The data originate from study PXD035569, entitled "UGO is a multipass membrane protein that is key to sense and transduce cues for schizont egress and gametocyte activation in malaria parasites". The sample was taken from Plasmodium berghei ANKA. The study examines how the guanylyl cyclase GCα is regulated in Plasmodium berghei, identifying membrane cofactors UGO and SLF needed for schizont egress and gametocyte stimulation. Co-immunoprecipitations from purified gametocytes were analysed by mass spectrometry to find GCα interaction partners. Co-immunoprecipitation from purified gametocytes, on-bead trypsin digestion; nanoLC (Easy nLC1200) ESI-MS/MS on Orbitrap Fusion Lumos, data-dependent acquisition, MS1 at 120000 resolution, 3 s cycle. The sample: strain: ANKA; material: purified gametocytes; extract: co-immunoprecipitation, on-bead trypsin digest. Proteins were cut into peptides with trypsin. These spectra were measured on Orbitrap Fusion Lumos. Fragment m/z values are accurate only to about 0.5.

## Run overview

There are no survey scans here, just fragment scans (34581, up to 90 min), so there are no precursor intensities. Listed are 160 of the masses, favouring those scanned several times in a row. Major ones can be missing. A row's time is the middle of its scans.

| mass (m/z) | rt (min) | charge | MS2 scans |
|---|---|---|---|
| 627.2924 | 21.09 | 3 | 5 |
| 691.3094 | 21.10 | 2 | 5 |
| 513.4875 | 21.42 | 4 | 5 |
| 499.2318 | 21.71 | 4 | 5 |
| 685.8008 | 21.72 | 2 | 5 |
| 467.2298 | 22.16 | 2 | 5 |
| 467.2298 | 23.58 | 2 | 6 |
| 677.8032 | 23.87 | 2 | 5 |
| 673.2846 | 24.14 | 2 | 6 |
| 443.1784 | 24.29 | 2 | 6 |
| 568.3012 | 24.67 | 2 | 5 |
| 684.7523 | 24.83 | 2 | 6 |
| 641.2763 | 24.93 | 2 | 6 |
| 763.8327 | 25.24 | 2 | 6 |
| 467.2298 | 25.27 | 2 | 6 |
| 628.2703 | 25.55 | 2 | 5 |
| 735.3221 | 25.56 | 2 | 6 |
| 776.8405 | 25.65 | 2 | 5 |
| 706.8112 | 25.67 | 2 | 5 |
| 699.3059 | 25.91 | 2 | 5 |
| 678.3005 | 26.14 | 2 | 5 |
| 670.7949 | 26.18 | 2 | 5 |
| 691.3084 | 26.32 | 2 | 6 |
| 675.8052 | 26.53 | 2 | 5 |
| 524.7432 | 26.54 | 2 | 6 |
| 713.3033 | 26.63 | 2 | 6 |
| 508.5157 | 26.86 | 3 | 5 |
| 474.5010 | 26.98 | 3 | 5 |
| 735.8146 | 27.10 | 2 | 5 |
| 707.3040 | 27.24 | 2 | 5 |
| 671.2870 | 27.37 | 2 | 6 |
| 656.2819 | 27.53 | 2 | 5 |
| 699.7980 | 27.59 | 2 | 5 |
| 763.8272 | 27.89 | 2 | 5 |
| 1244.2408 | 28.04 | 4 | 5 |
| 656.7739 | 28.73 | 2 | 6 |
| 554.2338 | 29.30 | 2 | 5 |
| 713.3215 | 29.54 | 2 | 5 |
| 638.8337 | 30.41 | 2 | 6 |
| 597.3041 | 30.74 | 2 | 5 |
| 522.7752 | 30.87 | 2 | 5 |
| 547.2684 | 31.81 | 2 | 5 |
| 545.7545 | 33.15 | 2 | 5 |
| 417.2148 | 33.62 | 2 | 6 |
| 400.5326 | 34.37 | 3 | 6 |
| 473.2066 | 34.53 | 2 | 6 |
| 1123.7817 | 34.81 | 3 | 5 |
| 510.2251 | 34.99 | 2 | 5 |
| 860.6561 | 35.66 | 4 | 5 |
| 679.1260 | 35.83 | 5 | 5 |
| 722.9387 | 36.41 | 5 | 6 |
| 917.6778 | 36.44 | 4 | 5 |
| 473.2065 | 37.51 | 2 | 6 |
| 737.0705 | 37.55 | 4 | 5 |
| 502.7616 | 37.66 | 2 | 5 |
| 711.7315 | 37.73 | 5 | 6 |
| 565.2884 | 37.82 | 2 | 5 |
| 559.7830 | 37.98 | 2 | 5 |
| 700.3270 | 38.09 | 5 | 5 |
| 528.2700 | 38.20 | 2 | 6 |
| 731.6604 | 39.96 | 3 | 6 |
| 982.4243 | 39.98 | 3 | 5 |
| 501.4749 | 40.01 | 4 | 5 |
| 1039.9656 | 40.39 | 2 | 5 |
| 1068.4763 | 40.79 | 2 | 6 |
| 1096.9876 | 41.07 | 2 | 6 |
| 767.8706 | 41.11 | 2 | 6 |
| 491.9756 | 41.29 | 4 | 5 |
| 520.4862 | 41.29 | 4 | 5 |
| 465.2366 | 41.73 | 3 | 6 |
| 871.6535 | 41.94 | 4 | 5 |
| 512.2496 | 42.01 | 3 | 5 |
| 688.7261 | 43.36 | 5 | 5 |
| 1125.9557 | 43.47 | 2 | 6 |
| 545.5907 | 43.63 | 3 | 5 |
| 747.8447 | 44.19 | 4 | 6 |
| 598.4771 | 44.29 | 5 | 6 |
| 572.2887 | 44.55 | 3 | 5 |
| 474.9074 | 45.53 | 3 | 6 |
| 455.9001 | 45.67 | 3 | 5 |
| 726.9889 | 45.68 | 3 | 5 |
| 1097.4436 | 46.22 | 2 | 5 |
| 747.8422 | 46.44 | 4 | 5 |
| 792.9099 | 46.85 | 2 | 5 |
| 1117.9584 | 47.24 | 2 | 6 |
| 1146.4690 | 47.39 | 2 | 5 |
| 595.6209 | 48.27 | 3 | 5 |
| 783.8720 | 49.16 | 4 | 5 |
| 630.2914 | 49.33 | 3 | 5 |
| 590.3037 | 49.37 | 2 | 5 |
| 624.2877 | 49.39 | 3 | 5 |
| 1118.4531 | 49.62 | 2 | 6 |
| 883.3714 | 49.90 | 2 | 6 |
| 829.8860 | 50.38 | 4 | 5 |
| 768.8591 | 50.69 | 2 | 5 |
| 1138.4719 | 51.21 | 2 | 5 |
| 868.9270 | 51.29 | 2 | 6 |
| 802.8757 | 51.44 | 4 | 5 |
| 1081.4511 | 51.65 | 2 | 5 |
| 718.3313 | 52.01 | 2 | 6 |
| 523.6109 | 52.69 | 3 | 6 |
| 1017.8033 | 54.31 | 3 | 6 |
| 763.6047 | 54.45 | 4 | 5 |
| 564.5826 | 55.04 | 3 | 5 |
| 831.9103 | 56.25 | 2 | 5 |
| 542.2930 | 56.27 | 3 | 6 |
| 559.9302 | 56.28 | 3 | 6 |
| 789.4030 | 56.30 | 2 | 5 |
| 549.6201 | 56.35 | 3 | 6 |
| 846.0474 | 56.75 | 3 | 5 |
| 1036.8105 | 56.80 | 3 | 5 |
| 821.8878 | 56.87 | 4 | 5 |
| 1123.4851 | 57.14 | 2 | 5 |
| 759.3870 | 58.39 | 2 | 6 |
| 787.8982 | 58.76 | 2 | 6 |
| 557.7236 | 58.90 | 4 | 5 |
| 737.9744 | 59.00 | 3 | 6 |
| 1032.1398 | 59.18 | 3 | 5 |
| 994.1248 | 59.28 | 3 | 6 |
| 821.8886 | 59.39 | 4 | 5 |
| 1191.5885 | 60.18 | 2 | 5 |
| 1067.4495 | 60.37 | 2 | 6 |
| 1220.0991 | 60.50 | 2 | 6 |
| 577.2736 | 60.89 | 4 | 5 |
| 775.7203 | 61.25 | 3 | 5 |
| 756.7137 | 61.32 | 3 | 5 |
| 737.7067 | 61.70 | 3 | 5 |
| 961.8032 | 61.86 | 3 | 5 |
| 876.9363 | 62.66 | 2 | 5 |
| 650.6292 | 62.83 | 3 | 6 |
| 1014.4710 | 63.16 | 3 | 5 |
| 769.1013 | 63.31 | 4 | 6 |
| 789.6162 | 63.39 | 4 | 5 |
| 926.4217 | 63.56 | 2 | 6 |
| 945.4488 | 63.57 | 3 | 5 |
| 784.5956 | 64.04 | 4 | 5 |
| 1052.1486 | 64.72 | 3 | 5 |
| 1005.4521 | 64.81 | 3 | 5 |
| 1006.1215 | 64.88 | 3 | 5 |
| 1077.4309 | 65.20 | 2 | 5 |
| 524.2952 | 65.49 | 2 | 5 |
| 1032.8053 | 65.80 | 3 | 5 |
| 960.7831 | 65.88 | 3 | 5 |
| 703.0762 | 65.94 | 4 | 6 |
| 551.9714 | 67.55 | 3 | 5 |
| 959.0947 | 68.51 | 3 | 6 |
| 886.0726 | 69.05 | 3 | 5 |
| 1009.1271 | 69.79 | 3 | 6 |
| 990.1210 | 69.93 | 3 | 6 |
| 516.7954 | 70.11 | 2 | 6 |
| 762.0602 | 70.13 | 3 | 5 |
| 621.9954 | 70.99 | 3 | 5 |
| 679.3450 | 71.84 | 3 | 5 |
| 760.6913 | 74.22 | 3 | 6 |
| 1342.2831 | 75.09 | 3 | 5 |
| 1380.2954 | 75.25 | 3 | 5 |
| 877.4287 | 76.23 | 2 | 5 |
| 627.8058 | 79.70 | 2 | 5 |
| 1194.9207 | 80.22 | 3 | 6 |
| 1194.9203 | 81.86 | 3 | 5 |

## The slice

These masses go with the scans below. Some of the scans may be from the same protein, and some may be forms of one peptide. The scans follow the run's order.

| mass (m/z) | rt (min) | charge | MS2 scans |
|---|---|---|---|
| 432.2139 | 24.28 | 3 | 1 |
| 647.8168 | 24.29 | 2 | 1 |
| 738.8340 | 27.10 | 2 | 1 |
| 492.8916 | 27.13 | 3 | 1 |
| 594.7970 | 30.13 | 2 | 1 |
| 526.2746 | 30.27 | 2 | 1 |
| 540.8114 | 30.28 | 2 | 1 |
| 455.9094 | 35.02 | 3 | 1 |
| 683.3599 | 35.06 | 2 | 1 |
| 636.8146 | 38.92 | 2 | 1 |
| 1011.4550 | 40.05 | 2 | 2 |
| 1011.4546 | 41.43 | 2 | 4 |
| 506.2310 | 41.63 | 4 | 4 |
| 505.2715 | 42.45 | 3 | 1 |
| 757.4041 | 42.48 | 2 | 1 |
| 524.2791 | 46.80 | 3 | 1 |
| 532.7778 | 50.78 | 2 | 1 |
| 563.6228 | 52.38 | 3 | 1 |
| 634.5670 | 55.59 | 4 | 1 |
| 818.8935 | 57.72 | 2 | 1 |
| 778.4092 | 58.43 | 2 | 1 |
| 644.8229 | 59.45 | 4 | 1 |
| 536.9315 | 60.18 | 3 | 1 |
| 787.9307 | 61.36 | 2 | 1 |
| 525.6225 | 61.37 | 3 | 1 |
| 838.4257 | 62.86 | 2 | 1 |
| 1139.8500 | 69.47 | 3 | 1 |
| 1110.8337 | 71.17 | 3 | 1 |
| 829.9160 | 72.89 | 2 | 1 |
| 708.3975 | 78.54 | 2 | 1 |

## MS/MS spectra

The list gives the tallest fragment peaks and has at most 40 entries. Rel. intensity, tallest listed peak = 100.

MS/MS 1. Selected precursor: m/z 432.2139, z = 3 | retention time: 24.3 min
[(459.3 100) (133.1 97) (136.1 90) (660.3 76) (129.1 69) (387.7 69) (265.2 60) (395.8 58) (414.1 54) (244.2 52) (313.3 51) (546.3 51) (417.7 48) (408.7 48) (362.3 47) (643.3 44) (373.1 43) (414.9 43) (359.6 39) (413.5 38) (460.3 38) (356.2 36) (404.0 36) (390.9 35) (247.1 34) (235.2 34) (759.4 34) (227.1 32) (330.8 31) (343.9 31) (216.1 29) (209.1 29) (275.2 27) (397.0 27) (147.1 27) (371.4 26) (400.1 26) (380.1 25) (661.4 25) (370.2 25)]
Explained peaks:
147.1 y1
275.2 y2
362.3 y3
459.3 y4
546.3 y5
660.3 y6
330.8 y6 2+
759.4 y7
380.1 y7 2+
244.2 b2
373.1 b3
371.4 y7-H2O 2+
216.1 a2
136.1 immonium Y
460.3 y4 13C
661.4 y6 13C
Leading candidate: DQEYVNSPSKK (99%)

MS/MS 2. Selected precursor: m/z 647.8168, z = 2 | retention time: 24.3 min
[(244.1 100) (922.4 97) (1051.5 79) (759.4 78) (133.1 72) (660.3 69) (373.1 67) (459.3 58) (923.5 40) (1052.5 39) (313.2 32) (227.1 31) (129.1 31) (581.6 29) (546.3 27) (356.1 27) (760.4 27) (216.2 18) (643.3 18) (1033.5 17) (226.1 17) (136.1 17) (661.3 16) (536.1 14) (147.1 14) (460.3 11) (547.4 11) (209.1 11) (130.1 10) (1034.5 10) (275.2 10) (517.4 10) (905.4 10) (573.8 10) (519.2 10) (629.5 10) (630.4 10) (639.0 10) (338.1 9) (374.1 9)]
Same neutral mass as scan 1, at another charge and at about the same time. The peaks in common include that scan's b2, b3, y1, y2, y4, y5, y6 and y7.
Explained peaks:
147.1 y1
275.2 y2
459.3 y4
546.3 y5
660.3 y6
759.4 y7
922.4 y8
1051.5 y9
244.1 b2
373.1 b3
536.1 b4
129.1 y1-H2O
643.3 y6-NH3
1033.5 y9-H2O
517.4 y9-H2O 2+
226.1 b2-H2O
227.1 b2-NH3
356.1 b3-NH3
519.2 b4-NH3
216.2 a2
905.4 y8-NH3 or a8
639.0 precursor-H2O 2+
136.1 immonium Y
374.1 b3 13C
460.3 y4 13C
547.4 y5 13C
661.3 y6 13C
760.4 y7 13C
923.5 y8 13C
1052.5 y9 13C
Leading candidate: DQEYVNSPSKK (99%)

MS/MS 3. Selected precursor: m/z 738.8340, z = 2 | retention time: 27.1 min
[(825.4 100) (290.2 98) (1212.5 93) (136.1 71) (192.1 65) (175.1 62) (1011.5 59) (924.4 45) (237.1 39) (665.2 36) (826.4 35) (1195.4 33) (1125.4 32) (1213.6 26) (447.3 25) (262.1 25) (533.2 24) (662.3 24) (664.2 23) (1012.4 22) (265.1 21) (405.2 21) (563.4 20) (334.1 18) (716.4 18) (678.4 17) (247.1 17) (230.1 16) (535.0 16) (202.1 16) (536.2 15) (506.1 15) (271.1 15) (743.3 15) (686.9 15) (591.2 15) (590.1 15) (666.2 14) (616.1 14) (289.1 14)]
Explained peaks:
175.1 y1
290.2 y2
405.2 y3
533.2 y4
662.3 y5
825.4 y6
924.4 y7
1011.5 y8
506.1 y8 2+
1125.4 y9
563.4 y9 2+
1212.5 y10
265.1 b2
247.1 b2-H2O
334.1 b3-H2O
237.1 a2
826.4 y6 13C
1012.4 y8 13C
1213.6 y10 13C
Leading candidate: YTSNSVYEKDDR (99%)

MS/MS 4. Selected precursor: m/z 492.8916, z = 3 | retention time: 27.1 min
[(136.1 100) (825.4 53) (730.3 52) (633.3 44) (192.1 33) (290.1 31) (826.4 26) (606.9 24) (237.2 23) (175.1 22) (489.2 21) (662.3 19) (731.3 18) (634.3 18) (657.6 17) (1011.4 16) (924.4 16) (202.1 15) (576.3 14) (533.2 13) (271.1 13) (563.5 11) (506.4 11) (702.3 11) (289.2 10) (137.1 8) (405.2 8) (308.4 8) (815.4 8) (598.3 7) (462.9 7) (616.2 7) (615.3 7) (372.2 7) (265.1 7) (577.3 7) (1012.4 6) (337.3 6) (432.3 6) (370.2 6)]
Same neutral mass as scan 3, at another charge and at about the same time. The peaks in common include that scan's y3, y4, y5, y6, y7, y8, y8 2+ and y9 2+.
Explained peaks:
175.1 y1
290.1 y2
405.2 y3
533.2 y4
662.3 y5
825.4 y6
924.4 y7
462.9 y7 2+
1011.4 y8
506.4 y8 2+
563.5 y9 2+
606.9 y10 2+
657.6 y11 2+
265.1 b2
815.4 b7
237.2 a2
136.1 immonium Y
826.4 y6 13C
1012.4 y8 13C
Leading candidate: YTSNSVYEKDDR (99%)

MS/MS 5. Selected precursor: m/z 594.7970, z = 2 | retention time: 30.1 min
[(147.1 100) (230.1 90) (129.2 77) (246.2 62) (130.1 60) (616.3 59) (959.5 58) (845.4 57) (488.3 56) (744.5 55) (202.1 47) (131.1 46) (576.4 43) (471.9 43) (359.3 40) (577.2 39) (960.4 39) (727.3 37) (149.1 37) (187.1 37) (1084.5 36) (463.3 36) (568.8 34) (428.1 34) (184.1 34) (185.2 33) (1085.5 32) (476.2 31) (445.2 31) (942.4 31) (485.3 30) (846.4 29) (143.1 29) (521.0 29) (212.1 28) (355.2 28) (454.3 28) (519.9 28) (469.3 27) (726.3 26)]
Explained peaks:
147.1 y1
246.2 y2
359.3 y3
488.3 y4
616.3 y5
744.5 y6
845.4 y7
959.5 y8
230.1 b2
445.2 b4
129.2 y1-H2O
726.3 y6-H2O
212.1 b2-H2O
428.1 b4-NH3
202.1 a2
846.4 y7 13C
960.4 y8 13C
Leading candidate: NDNTQQEIVK (99%)

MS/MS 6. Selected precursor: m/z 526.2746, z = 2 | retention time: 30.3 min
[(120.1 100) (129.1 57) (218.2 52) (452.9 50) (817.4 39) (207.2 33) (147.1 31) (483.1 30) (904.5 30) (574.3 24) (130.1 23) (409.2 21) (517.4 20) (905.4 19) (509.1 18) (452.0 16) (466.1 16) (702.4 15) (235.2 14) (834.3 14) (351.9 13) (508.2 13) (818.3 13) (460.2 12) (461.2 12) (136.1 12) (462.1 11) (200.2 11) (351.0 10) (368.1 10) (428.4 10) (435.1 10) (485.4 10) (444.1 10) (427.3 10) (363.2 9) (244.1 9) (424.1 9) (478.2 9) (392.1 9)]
Explained peaks:
147.1 y1
218.2 y2
574.3 y5
702.4 y6
351.9 y6 2+
817.4 y7
904.5 y8
452.9 y8 2+
235.2 b2
478.2 b4
834.3 b7
129.1 y1-H2O
200.2 y2-H2O
207.2 a2
460.2 y4 or b4-H2O
517.4 precursor-H2O 2+
818.3 y7 13C
Leading candidate: FSDKNLEAK (99%)

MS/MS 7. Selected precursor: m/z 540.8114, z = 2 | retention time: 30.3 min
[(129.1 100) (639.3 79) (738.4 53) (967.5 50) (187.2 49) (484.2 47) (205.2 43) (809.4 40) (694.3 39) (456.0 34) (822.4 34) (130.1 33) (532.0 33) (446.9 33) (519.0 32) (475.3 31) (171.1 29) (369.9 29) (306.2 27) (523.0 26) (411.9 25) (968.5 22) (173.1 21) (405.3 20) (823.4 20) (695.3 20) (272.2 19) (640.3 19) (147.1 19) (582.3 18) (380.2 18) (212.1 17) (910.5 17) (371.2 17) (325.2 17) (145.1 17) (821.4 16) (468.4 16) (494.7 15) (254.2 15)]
Explained peaks:
147.1 y1
582.3 y4
639.3 y5
738.4 y6
369.9 y6 2+
809.4 y7
405.3 y7 2+
910.5 y8
456.0 y8 2+
967.5 y9
484.2 y9 2+
171.1 b2
272.2 b3
821.4 b8
129.1 y1-H2O
371.2 y3-NH3
254.2 b3-H2O
325.2 b4-H2O
532.0 precursor-H2O 2+
640.3 y5 13C
968.5 y9 13C
Leading candidate: IGTAVGH(+57.02)QLK (75%); or something unlisted (25%)

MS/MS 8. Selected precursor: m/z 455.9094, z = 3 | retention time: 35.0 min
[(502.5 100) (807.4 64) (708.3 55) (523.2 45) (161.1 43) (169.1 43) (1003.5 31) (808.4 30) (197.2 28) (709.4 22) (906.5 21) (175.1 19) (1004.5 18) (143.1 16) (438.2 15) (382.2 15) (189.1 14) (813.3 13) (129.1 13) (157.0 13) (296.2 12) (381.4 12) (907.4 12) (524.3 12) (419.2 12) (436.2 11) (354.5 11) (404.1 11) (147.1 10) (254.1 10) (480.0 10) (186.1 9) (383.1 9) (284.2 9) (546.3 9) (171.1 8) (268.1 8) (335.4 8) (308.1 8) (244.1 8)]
Explained peaks:
175.1 y1
436.2 y3
523.2 y4
708.3 y5
807.4 y6
404.1 y6 2+
906.5 y7
1003.5 y8
502.5 y8 2+
335.4 y8 3+
546.3 y9 2+
189.1 b2
157.0 y1-H2O
419.2 y3-NH3
171.1 b2-H2O
161.1 a2
524.3 y4 13C
709.4 y5 13C
808.4 y6 13C
907.4 y7 13C
1004.5 y8 13C
Leading candidate: TSSSPVVK(+57.02)SFNR (90%)

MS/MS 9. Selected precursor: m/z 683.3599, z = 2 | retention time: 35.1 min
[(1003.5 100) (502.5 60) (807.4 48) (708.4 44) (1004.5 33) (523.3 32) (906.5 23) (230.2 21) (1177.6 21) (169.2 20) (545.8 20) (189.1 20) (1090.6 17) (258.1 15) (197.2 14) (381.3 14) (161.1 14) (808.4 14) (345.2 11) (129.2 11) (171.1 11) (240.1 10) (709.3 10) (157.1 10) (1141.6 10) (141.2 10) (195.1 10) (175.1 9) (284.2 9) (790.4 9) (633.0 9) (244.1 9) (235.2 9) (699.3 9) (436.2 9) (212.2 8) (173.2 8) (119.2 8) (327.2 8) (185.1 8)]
Same neutral mass as scan 8, at another charge and at about the same time. Shared peaks include scan 8's y3, y4, y5, y6, y7, y8, y8 2+ and y9 2+.
Explained peaks:
175.1 y1
436.2 y3
523.3 y4
708.4 y5
807.4 y6
906.5 y7
1003.5 y8
502.5 y8 2+
1090.6 y9
545.8 y9 2+
1177.6 y10
633.0 y11 2+
189.1 b2
157.1 y1-H2O
790.4 y6-NH3
171.1 b2-H2O
258.1 b3-H2O
345.2 b4-H2O
161.1 a2
709.3 y5 13C
808.4 y6 13C
1004.5 y8 13C
Leading candidate: TSSSPVVK(+57.02)SFNR (90%)

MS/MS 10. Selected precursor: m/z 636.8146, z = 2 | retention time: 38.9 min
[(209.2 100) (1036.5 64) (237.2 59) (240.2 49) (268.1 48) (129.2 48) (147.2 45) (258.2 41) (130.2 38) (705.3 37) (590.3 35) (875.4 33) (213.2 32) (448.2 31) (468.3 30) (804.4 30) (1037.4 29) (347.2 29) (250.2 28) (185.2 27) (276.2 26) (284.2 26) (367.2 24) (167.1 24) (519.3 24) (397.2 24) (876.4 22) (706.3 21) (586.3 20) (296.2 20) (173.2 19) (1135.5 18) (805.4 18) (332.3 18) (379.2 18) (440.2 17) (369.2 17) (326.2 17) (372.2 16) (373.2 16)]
Explained peaks:
147.2 y1
1036.5 y8
1135.5 y9
237.2 b2
129.2 y1-H2O
372.2 y3-H2O
332.3 b3-H2O
590.3 b5-H2O
209.2 a2
1037.4 y8 13C
Leading candidate: HVLEEFQQDK (90%)

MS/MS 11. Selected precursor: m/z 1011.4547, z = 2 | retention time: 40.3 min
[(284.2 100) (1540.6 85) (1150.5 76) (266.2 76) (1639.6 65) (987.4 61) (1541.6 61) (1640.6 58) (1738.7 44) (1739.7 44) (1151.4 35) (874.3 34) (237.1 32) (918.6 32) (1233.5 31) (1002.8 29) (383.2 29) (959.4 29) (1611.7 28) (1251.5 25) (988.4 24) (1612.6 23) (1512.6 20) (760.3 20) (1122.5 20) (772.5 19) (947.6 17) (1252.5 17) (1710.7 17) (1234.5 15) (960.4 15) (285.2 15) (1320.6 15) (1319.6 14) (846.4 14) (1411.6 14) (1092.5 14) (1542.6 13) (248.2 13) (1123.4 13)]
Explained peaks:
284.2 y2
383.2 y3
772.5 y12 2+
918.6 y14 2+
760.3 b6
874.3 b7
987.4 b8
1150.5 b9
1251.5 b10
1411.6 b11
1540.6 b12
1639.6 b13
1738.7 b14
266.2 y2-H2O
1233.5 b10-H2O
846.4 a7
959.4 a8
1122.5 a9
1512.6 a12
1611.7 a13
1710.7 a14
988.4 b8 13C
1151.4 b9 13C
1234.5 b10-H2O 13C
1252.5 b10 13C
1541.6 b12 13C
1640.6 b13 13C
1739.7 b14 13C
Leading candidate: ADYESH(+57.02)NLYTC(+57.02)EVVHK (55%); or ADYE(+57.02)SHNLYTC(+57.02)EVVHK (5%); or something unlisted (40%)
Positional isomers that this scan does not fully resolve.

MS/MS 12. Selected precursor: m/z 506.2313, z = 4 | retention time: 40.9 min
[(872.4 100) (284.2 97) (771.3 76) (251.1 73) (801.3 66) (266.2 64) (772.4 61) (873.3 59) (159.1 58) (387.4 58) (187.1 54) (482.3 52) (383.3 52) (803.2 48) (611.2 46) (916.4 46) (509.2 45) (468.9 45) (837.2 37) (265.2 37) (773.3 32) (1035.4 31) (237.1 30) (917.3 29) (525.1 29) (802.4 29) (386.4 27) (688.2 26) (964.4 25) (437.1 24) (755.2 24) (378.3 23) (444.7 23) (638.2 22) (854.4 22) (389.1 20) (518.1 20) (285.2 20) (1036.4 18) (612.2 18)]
Explained peaks:
284.2 y2
383.3 y3
482.3 y4
611.2 y5
771.3 y6
386.4 y6 2+
872.4 y7
1035.4 y8
518.1 y8 2+
837.2 y13 2+
187.1 b2
266.2 y2-H2O
854.4 y7-H2O
159.1 a2
612.2 y5 13C
873.3 y7 13C
1036.4 y8 13C
Leading candidate: ADYESH(+57.02)NLYTC(+57.02)EVVHK (45%); or AD(+57.02)YESHNLYTC(+57.02)EVVHK (10%); or ADYE(+57.02)SHNLYTC(+57.02)EVVHK (5%); or (+57.02)-ADYESHNLYTC(+57.02)EVVHK (5%); or something unlisted (35%)
Positional isomers that this scan does not fully resolve.

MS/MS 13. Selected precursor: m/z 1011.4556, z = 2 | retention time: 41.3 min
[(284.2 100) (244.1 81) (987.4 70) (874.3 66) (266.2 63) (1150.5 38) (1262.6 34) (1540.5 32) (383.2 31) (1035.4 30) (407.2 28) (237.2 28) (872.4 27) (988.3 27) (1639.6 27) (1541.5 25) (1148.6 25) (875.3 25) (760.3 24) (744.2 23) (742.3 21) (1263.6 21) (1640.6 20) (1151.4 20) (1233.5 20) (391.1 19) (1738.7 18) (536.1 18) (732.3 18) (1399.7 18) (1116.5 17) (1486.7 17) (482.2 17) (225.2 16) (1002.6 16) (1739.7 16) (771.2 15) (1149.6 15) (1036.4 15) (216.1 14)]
Explained peaks:
284.2 y2
383.2 y3
482.2 y4
872.4 y7
1035.4 y8
1148.6 y9
1262.6 y10
1399.7 y11
1486.7 y12
744.2 y12 2+
244.1 b2
407.2 b3
536.1 b4
760.3 b6
874.3 b7
987.4 b8
1150.5 b9
1540.5 b12
1639.6 b13
1738.7 b14
266.2 y2-H2O
742.3 b6-H2O
1233.5 b10-H2O
216.1 a2
732.3 a6
771.2 y6 or b12 2+
1002.6 precursor-H2O 2+
875.3 b7 13C
988.3 b8 13C
1036.4 y8 13C
1149.6 y9 13C
1151.4 b9 13C
1263.6 y10 13C
1541.5 b12 13C
1640.6 b13 13C
1739.7 b14 13C
Leading candidate: (+57.02)-ADYESHNLYTC(+57.02)EVVHK (70%); or AD(+57.02)YESHNLYTC(+57.02)EVVHK (5%); or something unlisted (25%)
Positional isomers that this scan does not fully resolve.

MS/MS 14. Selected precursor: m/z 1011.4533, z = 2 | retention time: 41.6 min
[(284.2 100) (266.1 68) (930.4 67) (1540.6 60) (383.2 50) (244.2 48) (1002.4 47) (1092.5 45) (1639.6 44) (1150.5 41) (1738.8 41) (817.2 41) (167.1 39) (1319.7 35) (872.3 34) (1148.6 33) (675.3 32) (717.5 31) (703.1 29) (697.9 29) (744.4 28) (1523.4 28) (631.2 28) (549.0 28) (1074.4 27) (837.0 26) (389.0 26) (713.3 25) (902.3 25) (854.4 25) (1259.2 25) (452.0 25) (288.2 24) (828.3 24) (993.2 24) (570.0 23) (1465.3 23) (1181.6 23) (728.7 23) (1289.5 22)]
Explained peaks: no ion series assigned
Leading candidate: unknown

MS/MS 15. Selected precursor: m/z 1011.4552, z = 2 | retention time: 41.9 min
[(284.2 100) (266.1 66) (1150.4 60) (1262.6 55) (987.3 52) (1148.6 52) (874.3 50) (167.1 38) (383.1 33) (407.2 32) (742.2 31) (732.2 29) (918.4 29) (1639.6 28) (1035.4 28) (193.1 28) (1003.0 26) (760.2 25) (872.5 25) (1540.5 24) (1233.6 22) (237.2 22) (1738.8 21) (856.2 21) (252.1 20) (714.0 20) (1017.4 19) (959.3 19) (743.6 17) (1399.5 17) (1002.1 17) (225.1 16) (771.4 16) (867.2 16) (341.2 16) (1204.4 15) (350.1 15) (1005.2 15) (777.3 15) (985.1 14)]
Explained peaks:
284.2 y2
383.1 y3
771.4 y6
872.5 y7
1035.4 y8
1148.6 y9
1262.6 y10
1399.5 y11
918.4 y14 2+
350.1 b3
760.2 b6
874.3 b7
987.3 b8
1150.4 b9
1540.5 b12
1639.6 b13
1738.8 b14
266.1 y2-H2O
1017.4 y8-H2O
742.2 b6-H2O
856.2 b7-H2O
1233.6 b10-H2O
732.2 a6
Leading candidate: ADYE(+57.02)SHNLYTC(+57.02)EVVHK (35%); or (+57.02)-ADYESHNLYTC(+57.02)EVVHK (25%); or ADYESH(+57.02)NLYTC(+57.02)EVVHK (5%); or AD(+57.02)YESHNLYTC(+57.02)EVVHK (5%); or something unlisted (30%)
Positional isomers that this scan does not fully resolve.

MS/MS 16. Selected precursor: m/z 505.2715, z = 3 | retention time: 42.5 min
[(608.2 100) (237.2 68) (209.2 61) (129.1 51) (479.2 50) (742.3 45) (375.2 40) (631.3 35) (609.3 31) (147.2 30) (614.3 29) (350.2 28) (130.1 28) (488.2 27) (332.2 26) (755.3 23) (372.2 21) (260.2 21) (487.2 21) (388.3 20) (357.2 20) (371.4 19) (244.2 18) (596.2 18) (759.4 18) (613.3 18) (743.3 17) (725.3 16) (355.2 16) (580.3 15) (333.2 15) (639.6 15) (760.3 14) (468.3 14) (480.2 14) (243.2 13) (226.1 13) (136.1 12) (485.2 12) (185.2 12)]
Explained peaks:
147.2 y1
260.2 y2
388.3 y3
631.3 y5
759.4 y6
639.6 y10 2+
237.2 b2
350.2 b3
479.2 b4
608.2 b5
755.3 b6
129.1 y1-H2O
243.2 y2-NH3
485.2 y4-H2O
614.3 y5-NH3
332.2 b3-H2O
209.2 a2
580.3 a5
480.2 b4 13C
609.3 b5 13C
Leading candidate: HVLEEFQQDKLK (99%)

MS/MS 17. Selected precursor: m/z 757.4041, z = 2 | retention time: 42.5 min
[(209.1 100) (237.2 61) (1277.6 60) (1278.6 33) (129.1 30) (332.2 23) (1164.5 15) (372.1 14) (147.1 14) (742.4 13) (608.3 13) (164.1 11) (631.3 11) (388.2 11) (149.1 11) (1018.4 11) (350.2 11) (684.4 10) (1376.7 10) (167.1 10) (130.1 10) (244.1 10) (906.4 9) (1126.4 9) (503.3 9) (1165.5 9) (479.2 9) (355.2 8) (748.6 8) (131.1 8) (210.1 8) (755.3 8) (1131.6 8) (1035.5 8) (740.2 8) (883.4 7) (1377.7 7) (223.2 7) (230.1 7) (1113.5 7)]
The same neutral mass as scan 16, at another charge and at about the same time. Shared peaks include that scan's b2, b3, b4, b5, b6, y1, y3 and y5.
Explained peaks:
147.1 y1
388.2 y3
503.3 y4
631.3 y5
906.4 y7
1035.5 y8
1164.5 y9
1277.6 y10
1376.7 y11
237.2 b2
350.2 b3
479.2 b4
608.3 b5
755.3 b6
883.4 b7
1126.4 b9
684.4 b11 2+
129.1 y1-H2O
742.4 y6-NH3
1018.4 y8-NH3
332.2 b3-H2O
209.1 a2
748.6 precursor-H2O 2+
1165.5 y9 13C
1278.6 y10 13C
1377.7 y11 13C
Leading candidate: HVLEEFQQDKLK (99%)

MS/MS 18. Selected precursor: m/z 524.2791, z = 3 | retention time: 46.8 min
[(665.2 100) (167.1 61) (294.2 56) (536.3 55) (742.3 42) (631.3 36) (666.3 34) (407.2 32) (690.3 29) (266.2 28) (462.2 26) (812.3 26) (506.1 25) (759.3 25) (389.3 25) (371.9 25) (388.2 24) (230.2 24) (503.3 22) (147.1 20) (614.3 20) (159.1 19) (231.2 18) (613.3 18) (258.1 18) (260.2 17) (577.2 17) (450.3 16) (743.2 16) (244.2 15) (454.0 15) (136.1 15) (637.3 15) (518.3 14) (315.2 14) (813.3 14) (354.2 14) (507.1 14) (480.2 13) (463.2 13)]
Explained peaks:
147.1 y1
260.2 y2
388.2 y3
503.3 y4
631.3 y5
759.3 y6
454.0 y7 2+
294.2 b2
407.2 b3
536.3 b4
665.2 b5
812.3 b6
613.3 y5-H2O
614.3 y5-NH3
167.1 a1
266.2 a2
637.3 a5
389.3 b3-H2O or y9 3+
666.3 b5 13C
813.3 b6 13C
Leading candidate: H(+57.02)VLEEFQQDKLK (45%); or (+57.02)-HVLEEFQQDKLK (30%); or something unlisted (25%)
Positional isomers that this scan does not fully resolve.

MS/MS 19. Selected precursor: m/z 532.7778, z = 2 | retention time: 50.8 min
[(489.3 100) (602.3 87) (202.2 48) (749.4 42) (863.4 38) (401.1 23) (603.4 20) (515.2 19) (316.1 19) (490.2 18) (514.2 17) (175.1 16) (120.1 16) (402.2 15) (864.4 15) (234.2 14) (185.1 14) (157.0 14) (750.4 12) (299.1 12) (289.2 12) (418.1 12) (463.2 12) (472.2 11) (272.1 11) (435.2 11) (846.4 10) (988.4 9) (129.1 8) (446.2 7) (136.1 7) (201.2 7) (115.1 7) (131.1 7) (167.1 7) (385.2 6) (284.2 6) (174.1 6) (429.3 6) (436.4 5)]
Explained peaks:
175.1 y1
289.2 y2
402.2 y3
489.3 y4
602.3 y5
749.4 y6
863.4 y7
202.2 b2
316.1 b3
463.2 b4
157.0 y1-H2O
272.1 y2-NH3
385.2 y3-NH3
472.2 y4-NH3
846.4 y7-NH3
185.1 b2-NH3
299.1 b3-NH3
446.2 b4-NH3
174.1 a2
435.2 a4
120.1 immonium F
490.2 y4 13C
603.4 y5 13C
750.4 y6 13C
864.4 y7 13C
Leading candidate: SNNFISLNR (99%)

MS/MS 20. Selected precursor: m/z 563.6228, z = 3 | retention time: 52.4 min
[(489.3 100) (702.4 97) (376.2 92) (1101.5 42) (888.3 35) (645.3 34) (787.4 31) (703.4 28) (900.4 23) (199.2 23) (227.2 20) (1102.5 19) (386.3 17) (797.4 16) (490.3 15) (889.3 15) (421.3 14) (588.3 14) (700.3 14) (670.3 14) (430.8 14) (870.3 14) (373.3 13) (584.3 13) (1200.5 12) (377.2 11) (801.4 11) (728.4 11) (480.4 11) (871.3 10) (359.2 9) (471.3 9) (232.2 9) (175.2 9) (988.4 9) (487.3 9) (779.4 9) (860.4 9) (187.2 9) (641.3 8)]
Explained peaks:
175.2 y1
232.2 y2
376.2 y4
489.3 y5
588.3 y6
645.3 y7
702.4 y8
801.4 y9
421.3 b4
584.3 b5
641.3 b6
728.4 b7
888.3 b8
1101.5 b11
1200.5 b12
359.2 y4-NH3
471.3 y5-H2O
779.4 y16-H2O 2+
700.3 a7
377.2 y4 13C
490.3 y5 13C
889.3 b8 13C
1102.5 b11 13C
Leading candidate: IGLHYGSC(+57.02)VGGVIGSGR (99%)

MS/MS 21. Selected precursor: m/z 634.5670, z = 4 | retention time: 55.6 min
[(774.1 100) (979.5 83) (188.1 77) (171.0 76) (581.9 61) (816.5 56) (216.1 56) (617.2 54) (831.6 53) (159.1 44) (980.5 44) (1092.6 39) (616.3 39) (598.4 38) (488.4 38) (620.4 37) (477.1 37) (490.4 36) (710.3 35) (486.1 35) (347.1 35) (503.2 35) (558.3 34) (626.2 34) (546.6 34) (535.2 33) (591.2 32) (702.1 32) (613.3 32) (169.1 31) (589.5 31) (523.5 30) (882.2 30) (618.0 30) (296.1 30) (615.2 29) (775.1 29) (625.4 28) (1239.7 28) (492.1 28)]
Explained peaks:
488.4 y4
816.5 y7
979.5 y8
490.4 y8 2+
1092.6 y9
1239.7 y10
620.4 y10 2+
702.1 y11 2+
774.1 y13 2+
831.6 y14 2+
882.2 y15 2+
216.1 b2
296.1 b3-NH3
558.3 b11-H2O 2+
188.1 a2
980.5 y8 13C
Leading candidate: NTPPTM(+15.99)DTDGSYFLYSKLNVKK (98%)

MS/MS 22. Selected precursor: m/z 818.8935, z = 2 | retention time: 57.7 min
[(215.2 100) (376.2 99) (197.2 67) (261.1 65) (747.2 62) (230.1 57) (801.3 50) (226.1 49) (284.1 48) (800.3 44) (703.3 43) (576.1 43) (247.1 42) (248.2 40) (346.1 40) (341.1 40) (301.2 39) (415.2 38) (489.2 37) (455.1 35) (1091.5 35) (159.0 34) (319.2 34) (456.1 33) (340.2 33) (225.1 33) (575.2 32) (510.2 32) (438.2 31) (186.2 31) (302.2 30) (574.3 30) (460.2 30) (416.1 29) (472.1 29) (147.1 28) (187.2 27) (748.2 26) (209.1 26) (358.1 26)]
Explained peaks:
147.1 y1
261.1 y2
376.2 y3
489.2 y4
1091.5 y9
358.1 b3
472.1 y4-NH3
225.1 b2-H2O
340.2 b3-H2O
215.2 a2
Leading candidate: EIDTSNNFNLIN(+0.98)NK (80%); or EIDTSNNFNLINN(+0.98)K (10%)
Positional isomers that this scan does not fully resolve.

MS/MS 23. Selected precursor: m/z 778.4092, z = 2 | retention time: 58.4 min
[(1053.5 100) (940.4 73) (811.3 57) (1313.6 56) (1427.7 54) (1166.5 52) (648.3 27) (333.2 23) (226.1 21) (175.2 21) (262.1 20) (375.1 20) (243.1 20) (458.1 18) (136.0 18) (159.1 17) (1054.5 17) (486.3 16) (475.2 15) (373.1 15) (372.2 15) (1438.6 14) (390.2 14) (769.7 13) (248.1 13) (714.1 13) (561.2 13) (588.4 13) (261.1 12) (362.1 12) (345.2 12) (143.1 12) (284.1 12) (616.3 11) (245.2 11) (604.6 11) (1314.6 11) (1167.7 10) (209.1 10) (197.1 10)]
Explained peaks:
175.2 y1
262.1 y2
333.2 y3
561.2 y5
648.3 y6
811.3 y7
940.4 y8
1053.5 y9
1166.5 y10
1313.6 y11
1427.7 y12
243.1 b2
390.2 b3
616.3 b5
226.1 b2-NH3
372.2 b3-H2O
373.1 b3-NH3
486.3 b4-NH3
362.1 a3
475.2 a4
588.4 a5
769.7 precursor-H2O 2+
136.0 immonium Y
1054.5 y9 13C
1167.7 y10 13C
1314.6 y11 13C
Leading candidate: KNFLLEYSVEASR (99%)

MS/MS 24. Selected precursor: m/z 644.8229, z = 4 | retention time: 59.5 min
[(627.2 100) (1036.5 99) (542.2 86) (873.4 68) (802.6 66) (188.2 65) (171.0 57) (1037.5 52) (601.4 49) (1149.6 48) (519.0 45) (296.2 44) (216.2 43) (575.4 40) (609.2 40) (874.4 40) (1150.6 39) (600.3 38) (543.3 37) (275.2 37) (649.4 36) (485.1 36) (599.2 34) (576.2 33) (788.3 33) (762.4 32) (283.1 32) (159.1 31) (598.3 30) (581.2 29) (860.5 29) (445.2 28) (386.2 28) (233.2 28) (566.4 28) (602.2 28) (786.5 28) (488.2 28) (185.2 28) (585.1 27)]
Explained peaks:
275.2 y2
488.2 y4
601.4 y5
786.5 y6
873.4 y7
1036.5 y8
519.0 y8 2+
1149.6 y9
575.4 y9 2+
802.6 y13 2+
216.2 b2
188.2 a2
874.4 y7 13C
1037.5 y8 13C
1150.6 y9 13C
Leading candidate: NTPPTMDTDGSYFLYSK(+57.02)LNVKK (40%); or something unlisted (60%)

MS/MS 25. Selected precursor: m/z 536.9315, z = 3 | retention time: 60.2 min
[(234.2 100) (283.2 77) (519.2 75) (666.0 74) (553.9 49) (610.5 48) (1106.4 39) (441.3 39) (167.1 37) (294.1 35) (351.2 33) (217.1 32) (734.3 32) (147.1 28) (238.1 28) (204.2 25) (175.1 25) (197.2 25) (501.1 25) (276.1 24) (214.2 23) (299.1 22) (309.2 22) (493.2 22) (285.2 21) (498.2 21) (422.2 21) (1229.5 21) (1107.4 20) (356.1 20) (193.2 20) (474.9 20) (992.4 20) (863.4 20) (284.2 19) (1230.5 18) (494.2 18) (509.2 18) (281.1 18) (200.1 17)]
Explained peaks:
147.1 y1
294.1 y2
441.3 y3
734.3 y5
863.4 y6
992.4 y7
1106.4 y8
553.9 y8 2+
610.5 y9 2+
309.2 b5 2+
276.1 y2-H2O
234.2 a2
1107.4 y8 13C
Leading candidate: NFQINEEH(+57.02)VFFK (65%); or something unlisted (35%)

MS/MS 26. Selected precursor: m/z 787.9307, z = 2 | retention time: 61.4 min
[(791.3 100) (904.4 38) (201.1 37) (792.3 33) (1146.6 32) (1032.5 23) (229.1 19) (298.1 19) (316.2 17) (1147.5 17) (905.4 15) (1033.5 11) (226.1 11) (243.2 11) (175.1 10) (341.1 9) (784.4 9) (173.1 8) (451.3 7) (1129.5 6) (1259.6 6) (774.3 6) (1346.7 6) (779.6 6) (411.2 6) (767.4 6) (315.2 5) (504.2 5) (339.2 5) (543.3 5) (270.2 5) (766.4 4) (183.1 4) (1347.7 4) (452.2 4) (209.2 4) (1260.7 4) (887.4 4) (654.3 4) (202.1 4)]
Explained peaks:
175.1 y1
451.3 y3
791.3 y6
904.4 y7
1032.5 y8
1146.6 y9
1346.7 y11
229.1 b2
316.2 b3
543.3 b5
784.4 b7
270.2 y2-H2O
774.3 y6-NH3
887.4 y7-NH3
1129.5 y9-NH3
298.1 b3-H2O
411.2 b4-H2O
654.3 b6-NH3
766.4 b7-H2O
767.4 b7-NH3
201.1 a2
792.3 y6 13C
905.4 y7 13C
1033.5 y8 13C
1147.5 y9 13C
1347.7 y11 13C
Leading candidate: DLSLNKLPNEYIR (99%)

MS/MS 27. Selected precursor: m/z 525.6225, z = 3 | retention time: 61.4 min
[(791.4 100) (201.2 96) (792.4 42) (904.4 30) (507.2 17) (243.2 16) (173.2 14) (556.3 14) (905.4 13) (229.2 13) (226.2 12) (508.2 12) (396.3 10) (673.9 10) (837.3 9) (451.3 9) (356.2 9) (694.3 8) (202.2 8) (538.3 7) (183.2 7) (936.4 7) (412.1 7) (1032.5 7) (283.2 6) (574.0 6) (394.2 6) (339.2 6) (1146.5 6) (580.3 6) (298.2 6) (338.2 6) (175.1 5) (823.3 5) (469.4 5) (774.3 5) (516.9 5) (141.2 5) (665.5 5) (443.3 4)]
Same neutral mass as scan 26, at another charge and at about the same time. Recurring here: that scan's b2, y1, y3, y6, y7, y8 and y9.
Explained peaks:
175.1 y1
451.3 y3
226.2 y3 2+
580.3 y4
694.3 y5
791.4 y6
396.3 y6 2+
904.4 y7
1032.5 y8
516.9 y8 2+
1146.5 y9
574.0 y9 2+
673.9 y11 2+
229.2 b2
774.3 y6-NH3
298.2 b3-H2O
201.2 a2
792.4 y6 13C
905.4 y7 13C
Leading candidate: DLSLNKLPNEYIR (99%)

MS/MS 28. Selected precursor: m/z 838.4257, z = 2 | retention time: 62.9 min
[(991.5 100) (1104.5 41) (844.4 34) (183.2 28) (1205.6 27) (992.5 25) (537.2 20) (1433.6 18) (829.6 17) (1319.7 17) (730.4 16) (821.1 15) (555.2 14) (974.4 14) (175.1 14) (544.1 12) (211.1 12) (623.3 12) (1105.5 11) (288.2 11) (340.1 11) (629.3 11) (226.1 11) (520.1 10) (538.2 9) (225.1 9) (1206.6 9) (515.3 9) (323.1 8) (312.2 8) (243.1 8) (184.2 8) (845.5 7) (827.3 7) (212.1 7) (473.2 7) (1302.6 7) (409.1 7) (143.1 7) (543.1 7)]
Explained peaks:
175.1 y1
288.2 y2
515.3 y4
629.3 y5
730.4 y6
844.4 y7
991.5 y8
1104.5 y9
1205.6 y10
1319.7 y11
1433.6 y12
243.1 b2
827.3 y7-NH3
974.4 y8-NH3
1302.6 y11-NH3
225.1 b2-H2O
226.1 b2-NH3
340.1 b3-NH3
555.2 b5-NH3
829.6 precursor-H2O 2+
845.5 y7 13C
992.5 y8 13C
1105.5 y9 13C
1206.6 y10 13C
Leading candidate: QNNNTIFNTNNILR (99%)

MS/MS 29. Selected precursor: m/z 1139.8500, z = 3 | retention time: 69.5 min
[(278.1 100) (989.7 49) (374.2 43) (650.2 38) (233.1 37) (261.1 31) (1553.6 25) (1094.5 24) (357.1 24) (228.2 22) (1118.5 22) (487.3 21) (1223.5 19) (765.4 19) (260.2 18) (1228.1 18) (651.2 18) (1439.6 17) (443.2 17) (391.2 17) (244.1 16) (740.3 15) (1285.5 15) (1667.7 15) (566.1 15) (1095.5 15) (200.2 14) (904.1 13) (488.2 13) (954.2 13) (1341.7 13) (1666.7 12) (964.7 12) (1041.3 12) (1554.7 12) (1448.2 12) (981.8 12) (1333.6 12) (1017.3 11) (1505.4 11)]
Explained peaks:
260.2 y2
374.2 y3
487.3 y4
650.2 y5
765.4 y6
1094.5 y9
1223.5 y10
1439.6 y12
1553.6 y13
1666.7 y14
1228.1 y20 2+
1285.5 y21 2+
1341.7 y22 2+
278.1 b2
391.2 b3
989.7 b16 2+
357.1 y3-NH3
261.1 b2-NH3
244.1 y4 2+ or b4-H2O 2+
1041.3 y17 2+ or y26-H2O 3+
651.2 y5 13C
1095.5 y9 13C
1554.7 y13 13C
1667.7 y14 13C
Leading candidate: YNLNETINNMENHYINSEESNQDYINLK as its M+1 isotope (95%)

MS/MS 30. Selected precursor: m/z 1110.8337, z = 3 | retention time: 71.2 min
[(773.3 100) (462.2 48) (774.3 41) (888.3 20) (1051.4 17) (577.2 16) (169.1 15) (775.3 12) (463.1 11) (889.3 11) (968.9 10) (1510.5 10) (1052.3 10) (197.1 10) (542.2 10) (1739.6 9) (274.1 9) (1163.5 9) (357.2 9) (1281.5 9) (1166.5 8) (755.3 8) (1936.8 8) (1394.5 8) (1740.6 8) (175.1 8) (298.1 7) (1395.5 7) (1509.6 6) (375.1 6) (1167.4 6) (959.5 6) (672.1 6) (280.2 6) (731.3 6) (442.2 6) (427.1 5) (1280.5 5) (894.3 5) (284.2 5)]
Explained peaks:
175.1 y1
462.2 y4
577.2 y5
773.3 y7
888.3 y8
1051.4 y9
1166.5 y10
1280.5 y11
1394.5 y12
1509.6 y13
1739.6 y15
968.9 y17 2+
274.1 b2
375.1 b3
731.3 b7
894.3 b8
357.2 b3-H2O
755.3 y7-H2O or y13 2+
463.1 y4 13C
774.3 y7 13C
889.3 y8 13C
1052.3 y9 13C
1167.4 y10 13C
1395.5 y12 13C
1740.6 y15 13C
Leading candidate: LC(+57.02)TIGDAYVAISEPVTEDNNDYDPVDGTER as its M+2 isotope (95%)

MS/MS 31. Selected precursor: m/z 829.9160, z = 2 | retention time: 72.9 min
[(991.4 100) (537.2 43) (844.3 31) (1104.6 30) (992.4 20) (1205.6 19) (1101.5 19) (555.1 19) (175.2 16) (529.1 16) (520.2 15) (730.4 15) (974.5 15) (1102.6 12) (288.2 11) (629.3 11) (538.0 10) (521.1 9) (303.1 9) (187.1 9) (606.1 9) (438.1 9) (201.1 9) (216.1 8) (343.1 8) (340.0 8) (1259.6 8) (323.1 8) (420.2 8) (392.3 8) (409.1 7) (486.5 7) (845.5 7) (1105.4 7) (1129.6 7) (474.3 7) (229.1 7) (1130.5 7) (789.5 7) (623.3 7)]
Against scan 28, this peptide measures about 17.02 Da lighter. The peaks in common include that scan's y1, y2, y5, y6, y7, y8, y9 and y10.
Explained peaks:
175.2 y1
288.2 y2
629.3 y5
730.4 y6
844.3 y7
991.4 y8
1104.6 y9
1205.6 y10
340.0 b3
555.1 b5
974.5 y8-NH3
323.1 b3-NH3
537.2 b5-H2O
845.5 y7 13C
992.4 y8 13C
1105.4 y9 13C
Leading candidate: (-17.03)-QNNNTIFNTNNILR (99%)

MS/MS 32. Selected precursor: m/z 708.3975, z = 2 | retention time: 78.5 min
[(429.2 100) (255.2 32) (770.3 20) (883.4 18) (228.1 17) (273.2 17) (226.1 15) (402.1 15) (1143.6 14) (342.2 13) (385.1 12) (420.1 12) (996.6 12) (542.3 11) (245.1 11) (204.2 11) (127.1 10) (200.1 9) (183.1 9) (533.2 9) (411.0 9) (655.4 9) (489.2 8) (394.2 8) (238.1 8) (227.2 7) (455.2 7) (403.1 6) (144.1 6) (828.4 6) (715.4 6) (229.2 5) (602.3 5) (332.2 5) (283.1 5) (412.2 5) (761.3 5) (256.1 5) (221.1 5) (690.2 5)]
Explained peaks:
204.2 y2
332.2 y3
429.2 y4
542.3 y5
655.4 y6
770.3 y7
883.4 y8
996.6 y9
1143.6 y10
273.2 b2
420.1 b3
533.2 b4
761.3 b6
255.2 b2-H2O
402.1 b3-H2O
144.1 a1
245.1 a2
Leading candidate: (+57.02)-NTFLIDLLPQGK (70%); or something unlisted (30%)

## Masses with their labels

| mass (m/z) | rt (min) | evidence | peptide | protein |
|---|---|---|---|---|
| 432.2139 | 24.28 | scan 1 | DQEYVNSPSKK | guanylate cyclase (A0A509ALT1) |
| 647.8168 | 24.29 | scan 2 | DQEYVNSPSKK | guanylate cyclase (A0A509ALT1) |
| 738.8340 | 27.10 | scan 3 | YTSNSVYEKDDR | guanylate cyclase (A0A509ALT1) |
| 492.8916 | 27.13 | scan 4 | YTSNSVYEKDDR | guanylate cyclase (A0A509ALT1) |
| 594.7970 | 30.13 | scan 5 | NDNTQQEIVK | guanylate cyclase (A0A509ALT1) |
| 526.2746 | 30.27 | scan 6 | FSDKNLEAK | guanylate cyclase (A0A509ALT1) |
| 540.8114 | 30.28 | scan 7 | IGTAVGH(+57.02)QLK (uncertain) | guanylate cyclase (A0A509ALT1), if the peptide is right |
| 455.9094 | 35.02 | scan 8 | TSSSPVVK(+57.02)SFNR | - |
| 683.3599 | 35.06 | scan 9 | TSSSPVVK(+57.02)SFNR | - |
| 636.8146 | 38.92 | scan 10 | HVLEEFQQDK | guanylate cyclase (A0A509ALT1) |
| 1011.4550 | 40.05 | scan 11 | ADYESH(+57.02)NLYTC(+57.02)EVVHK (uncertain) | - |
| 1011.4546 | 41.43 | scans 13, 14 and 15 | (+57.02)-ADYESHNLYTC(+57.02)EVVHK (uncertain) | - |
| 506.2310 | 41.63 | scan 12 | ADYESH(+57.02)NLYTC(+57.02)EVVHK (only a guess) | - |
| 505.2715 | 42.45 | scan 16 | HVLEEFQQDKLK | guanylate cyclase (A0A509ALT1) |
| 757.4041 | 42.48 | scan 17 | HVLEEFQQDKLK | guanylate cyclase (A0A509ALT1) |
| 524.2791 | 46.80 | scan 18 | H(+57.02)VLEEFQQDKLK (only a guess) | guanylate cyclase (A0A509ALT1), if the peptide is right |
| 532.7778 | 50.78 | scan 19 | SNNFISLNR | guanylate cyclase (A0A509ALT1) |
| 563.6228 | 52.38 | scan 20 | IGLHYGSC(+57.02)VGGVIGSGR | guanylate cyclase (A0A509ALT1) |
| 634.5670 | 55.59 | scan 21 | NTPPTM(+15.99)DTDGSYFLYSKLNVKK | - |
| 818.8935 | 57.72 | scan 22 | EIDTSNNFNLIN(+0.98)NK (site uncertain) | guanylate cyclase (A0A509ALT1) |
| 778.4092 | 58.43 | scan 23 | KNFLLEYSVEASR | guanylate cyclase (A0A509ALT1) |
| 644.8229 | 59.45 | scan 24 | NTPPTMDTDGSYFLYSK(+57.02)LNVKK (only a guess) | - |
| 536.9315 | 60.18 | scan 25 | NFQINEEH(+57.02)VFFK (uncertain) | guanylate cyclase (A0A509ALT1), if the peptide is right |
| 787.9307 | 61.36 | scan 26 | DLSLNKLPNEYIR | guanylate cyclase (A0A509ALT1) |
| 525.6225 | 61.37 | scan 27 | DLSLNKLPNEYIR | guanylate cyclase (A0A509ALT1) |
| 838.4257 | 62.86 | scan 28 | QNNNTIFNTNNILR | guanylate cyclase (A0A509ALT1) |
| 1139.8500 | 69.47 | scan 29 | YNLNETINNMENHYINSEESNQDYINLK as its M+1 isotope | guanylate cyclase (A0A509ALT1) |
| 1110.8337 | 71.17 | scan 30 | LC(+57.02)TIGDAYVAISEPVTEDNNDYDPVDGTER as its M+2 isotope | guanylate cyclase (A0A509ALT1) |
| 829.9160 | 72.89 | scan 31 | (-17.03)-QNNNTIFNTNNILR | guanylate cyclase (A0A509ALT1) |
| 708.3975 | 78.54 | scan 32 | (+57.02)-NTFLIDLLPQGK (uncertain) | guanylate cyclase (A0A509ALT1), if the peptide is right |

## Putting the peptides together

- Scans 1, 2, 3, 4, 5, 6, 10, 16, 17, 19, 20, 22, 23, 26, 27, 28, 29, 30 and 31: 14 peptides of guanylate cyclase (PBANKA_0910300, A0A509ALT1). These scans cover residues 2489-2498, 2701-2713, 3033-3073, 3161-3171, 3174-3187, 3310-3321, 3328-3336, 3343-3351, 3582-3593, 3646-3675, 3703-3719 and 3787-3800 of its 3859 residues. Scans 7, 18, 25 and 32 may belong here too.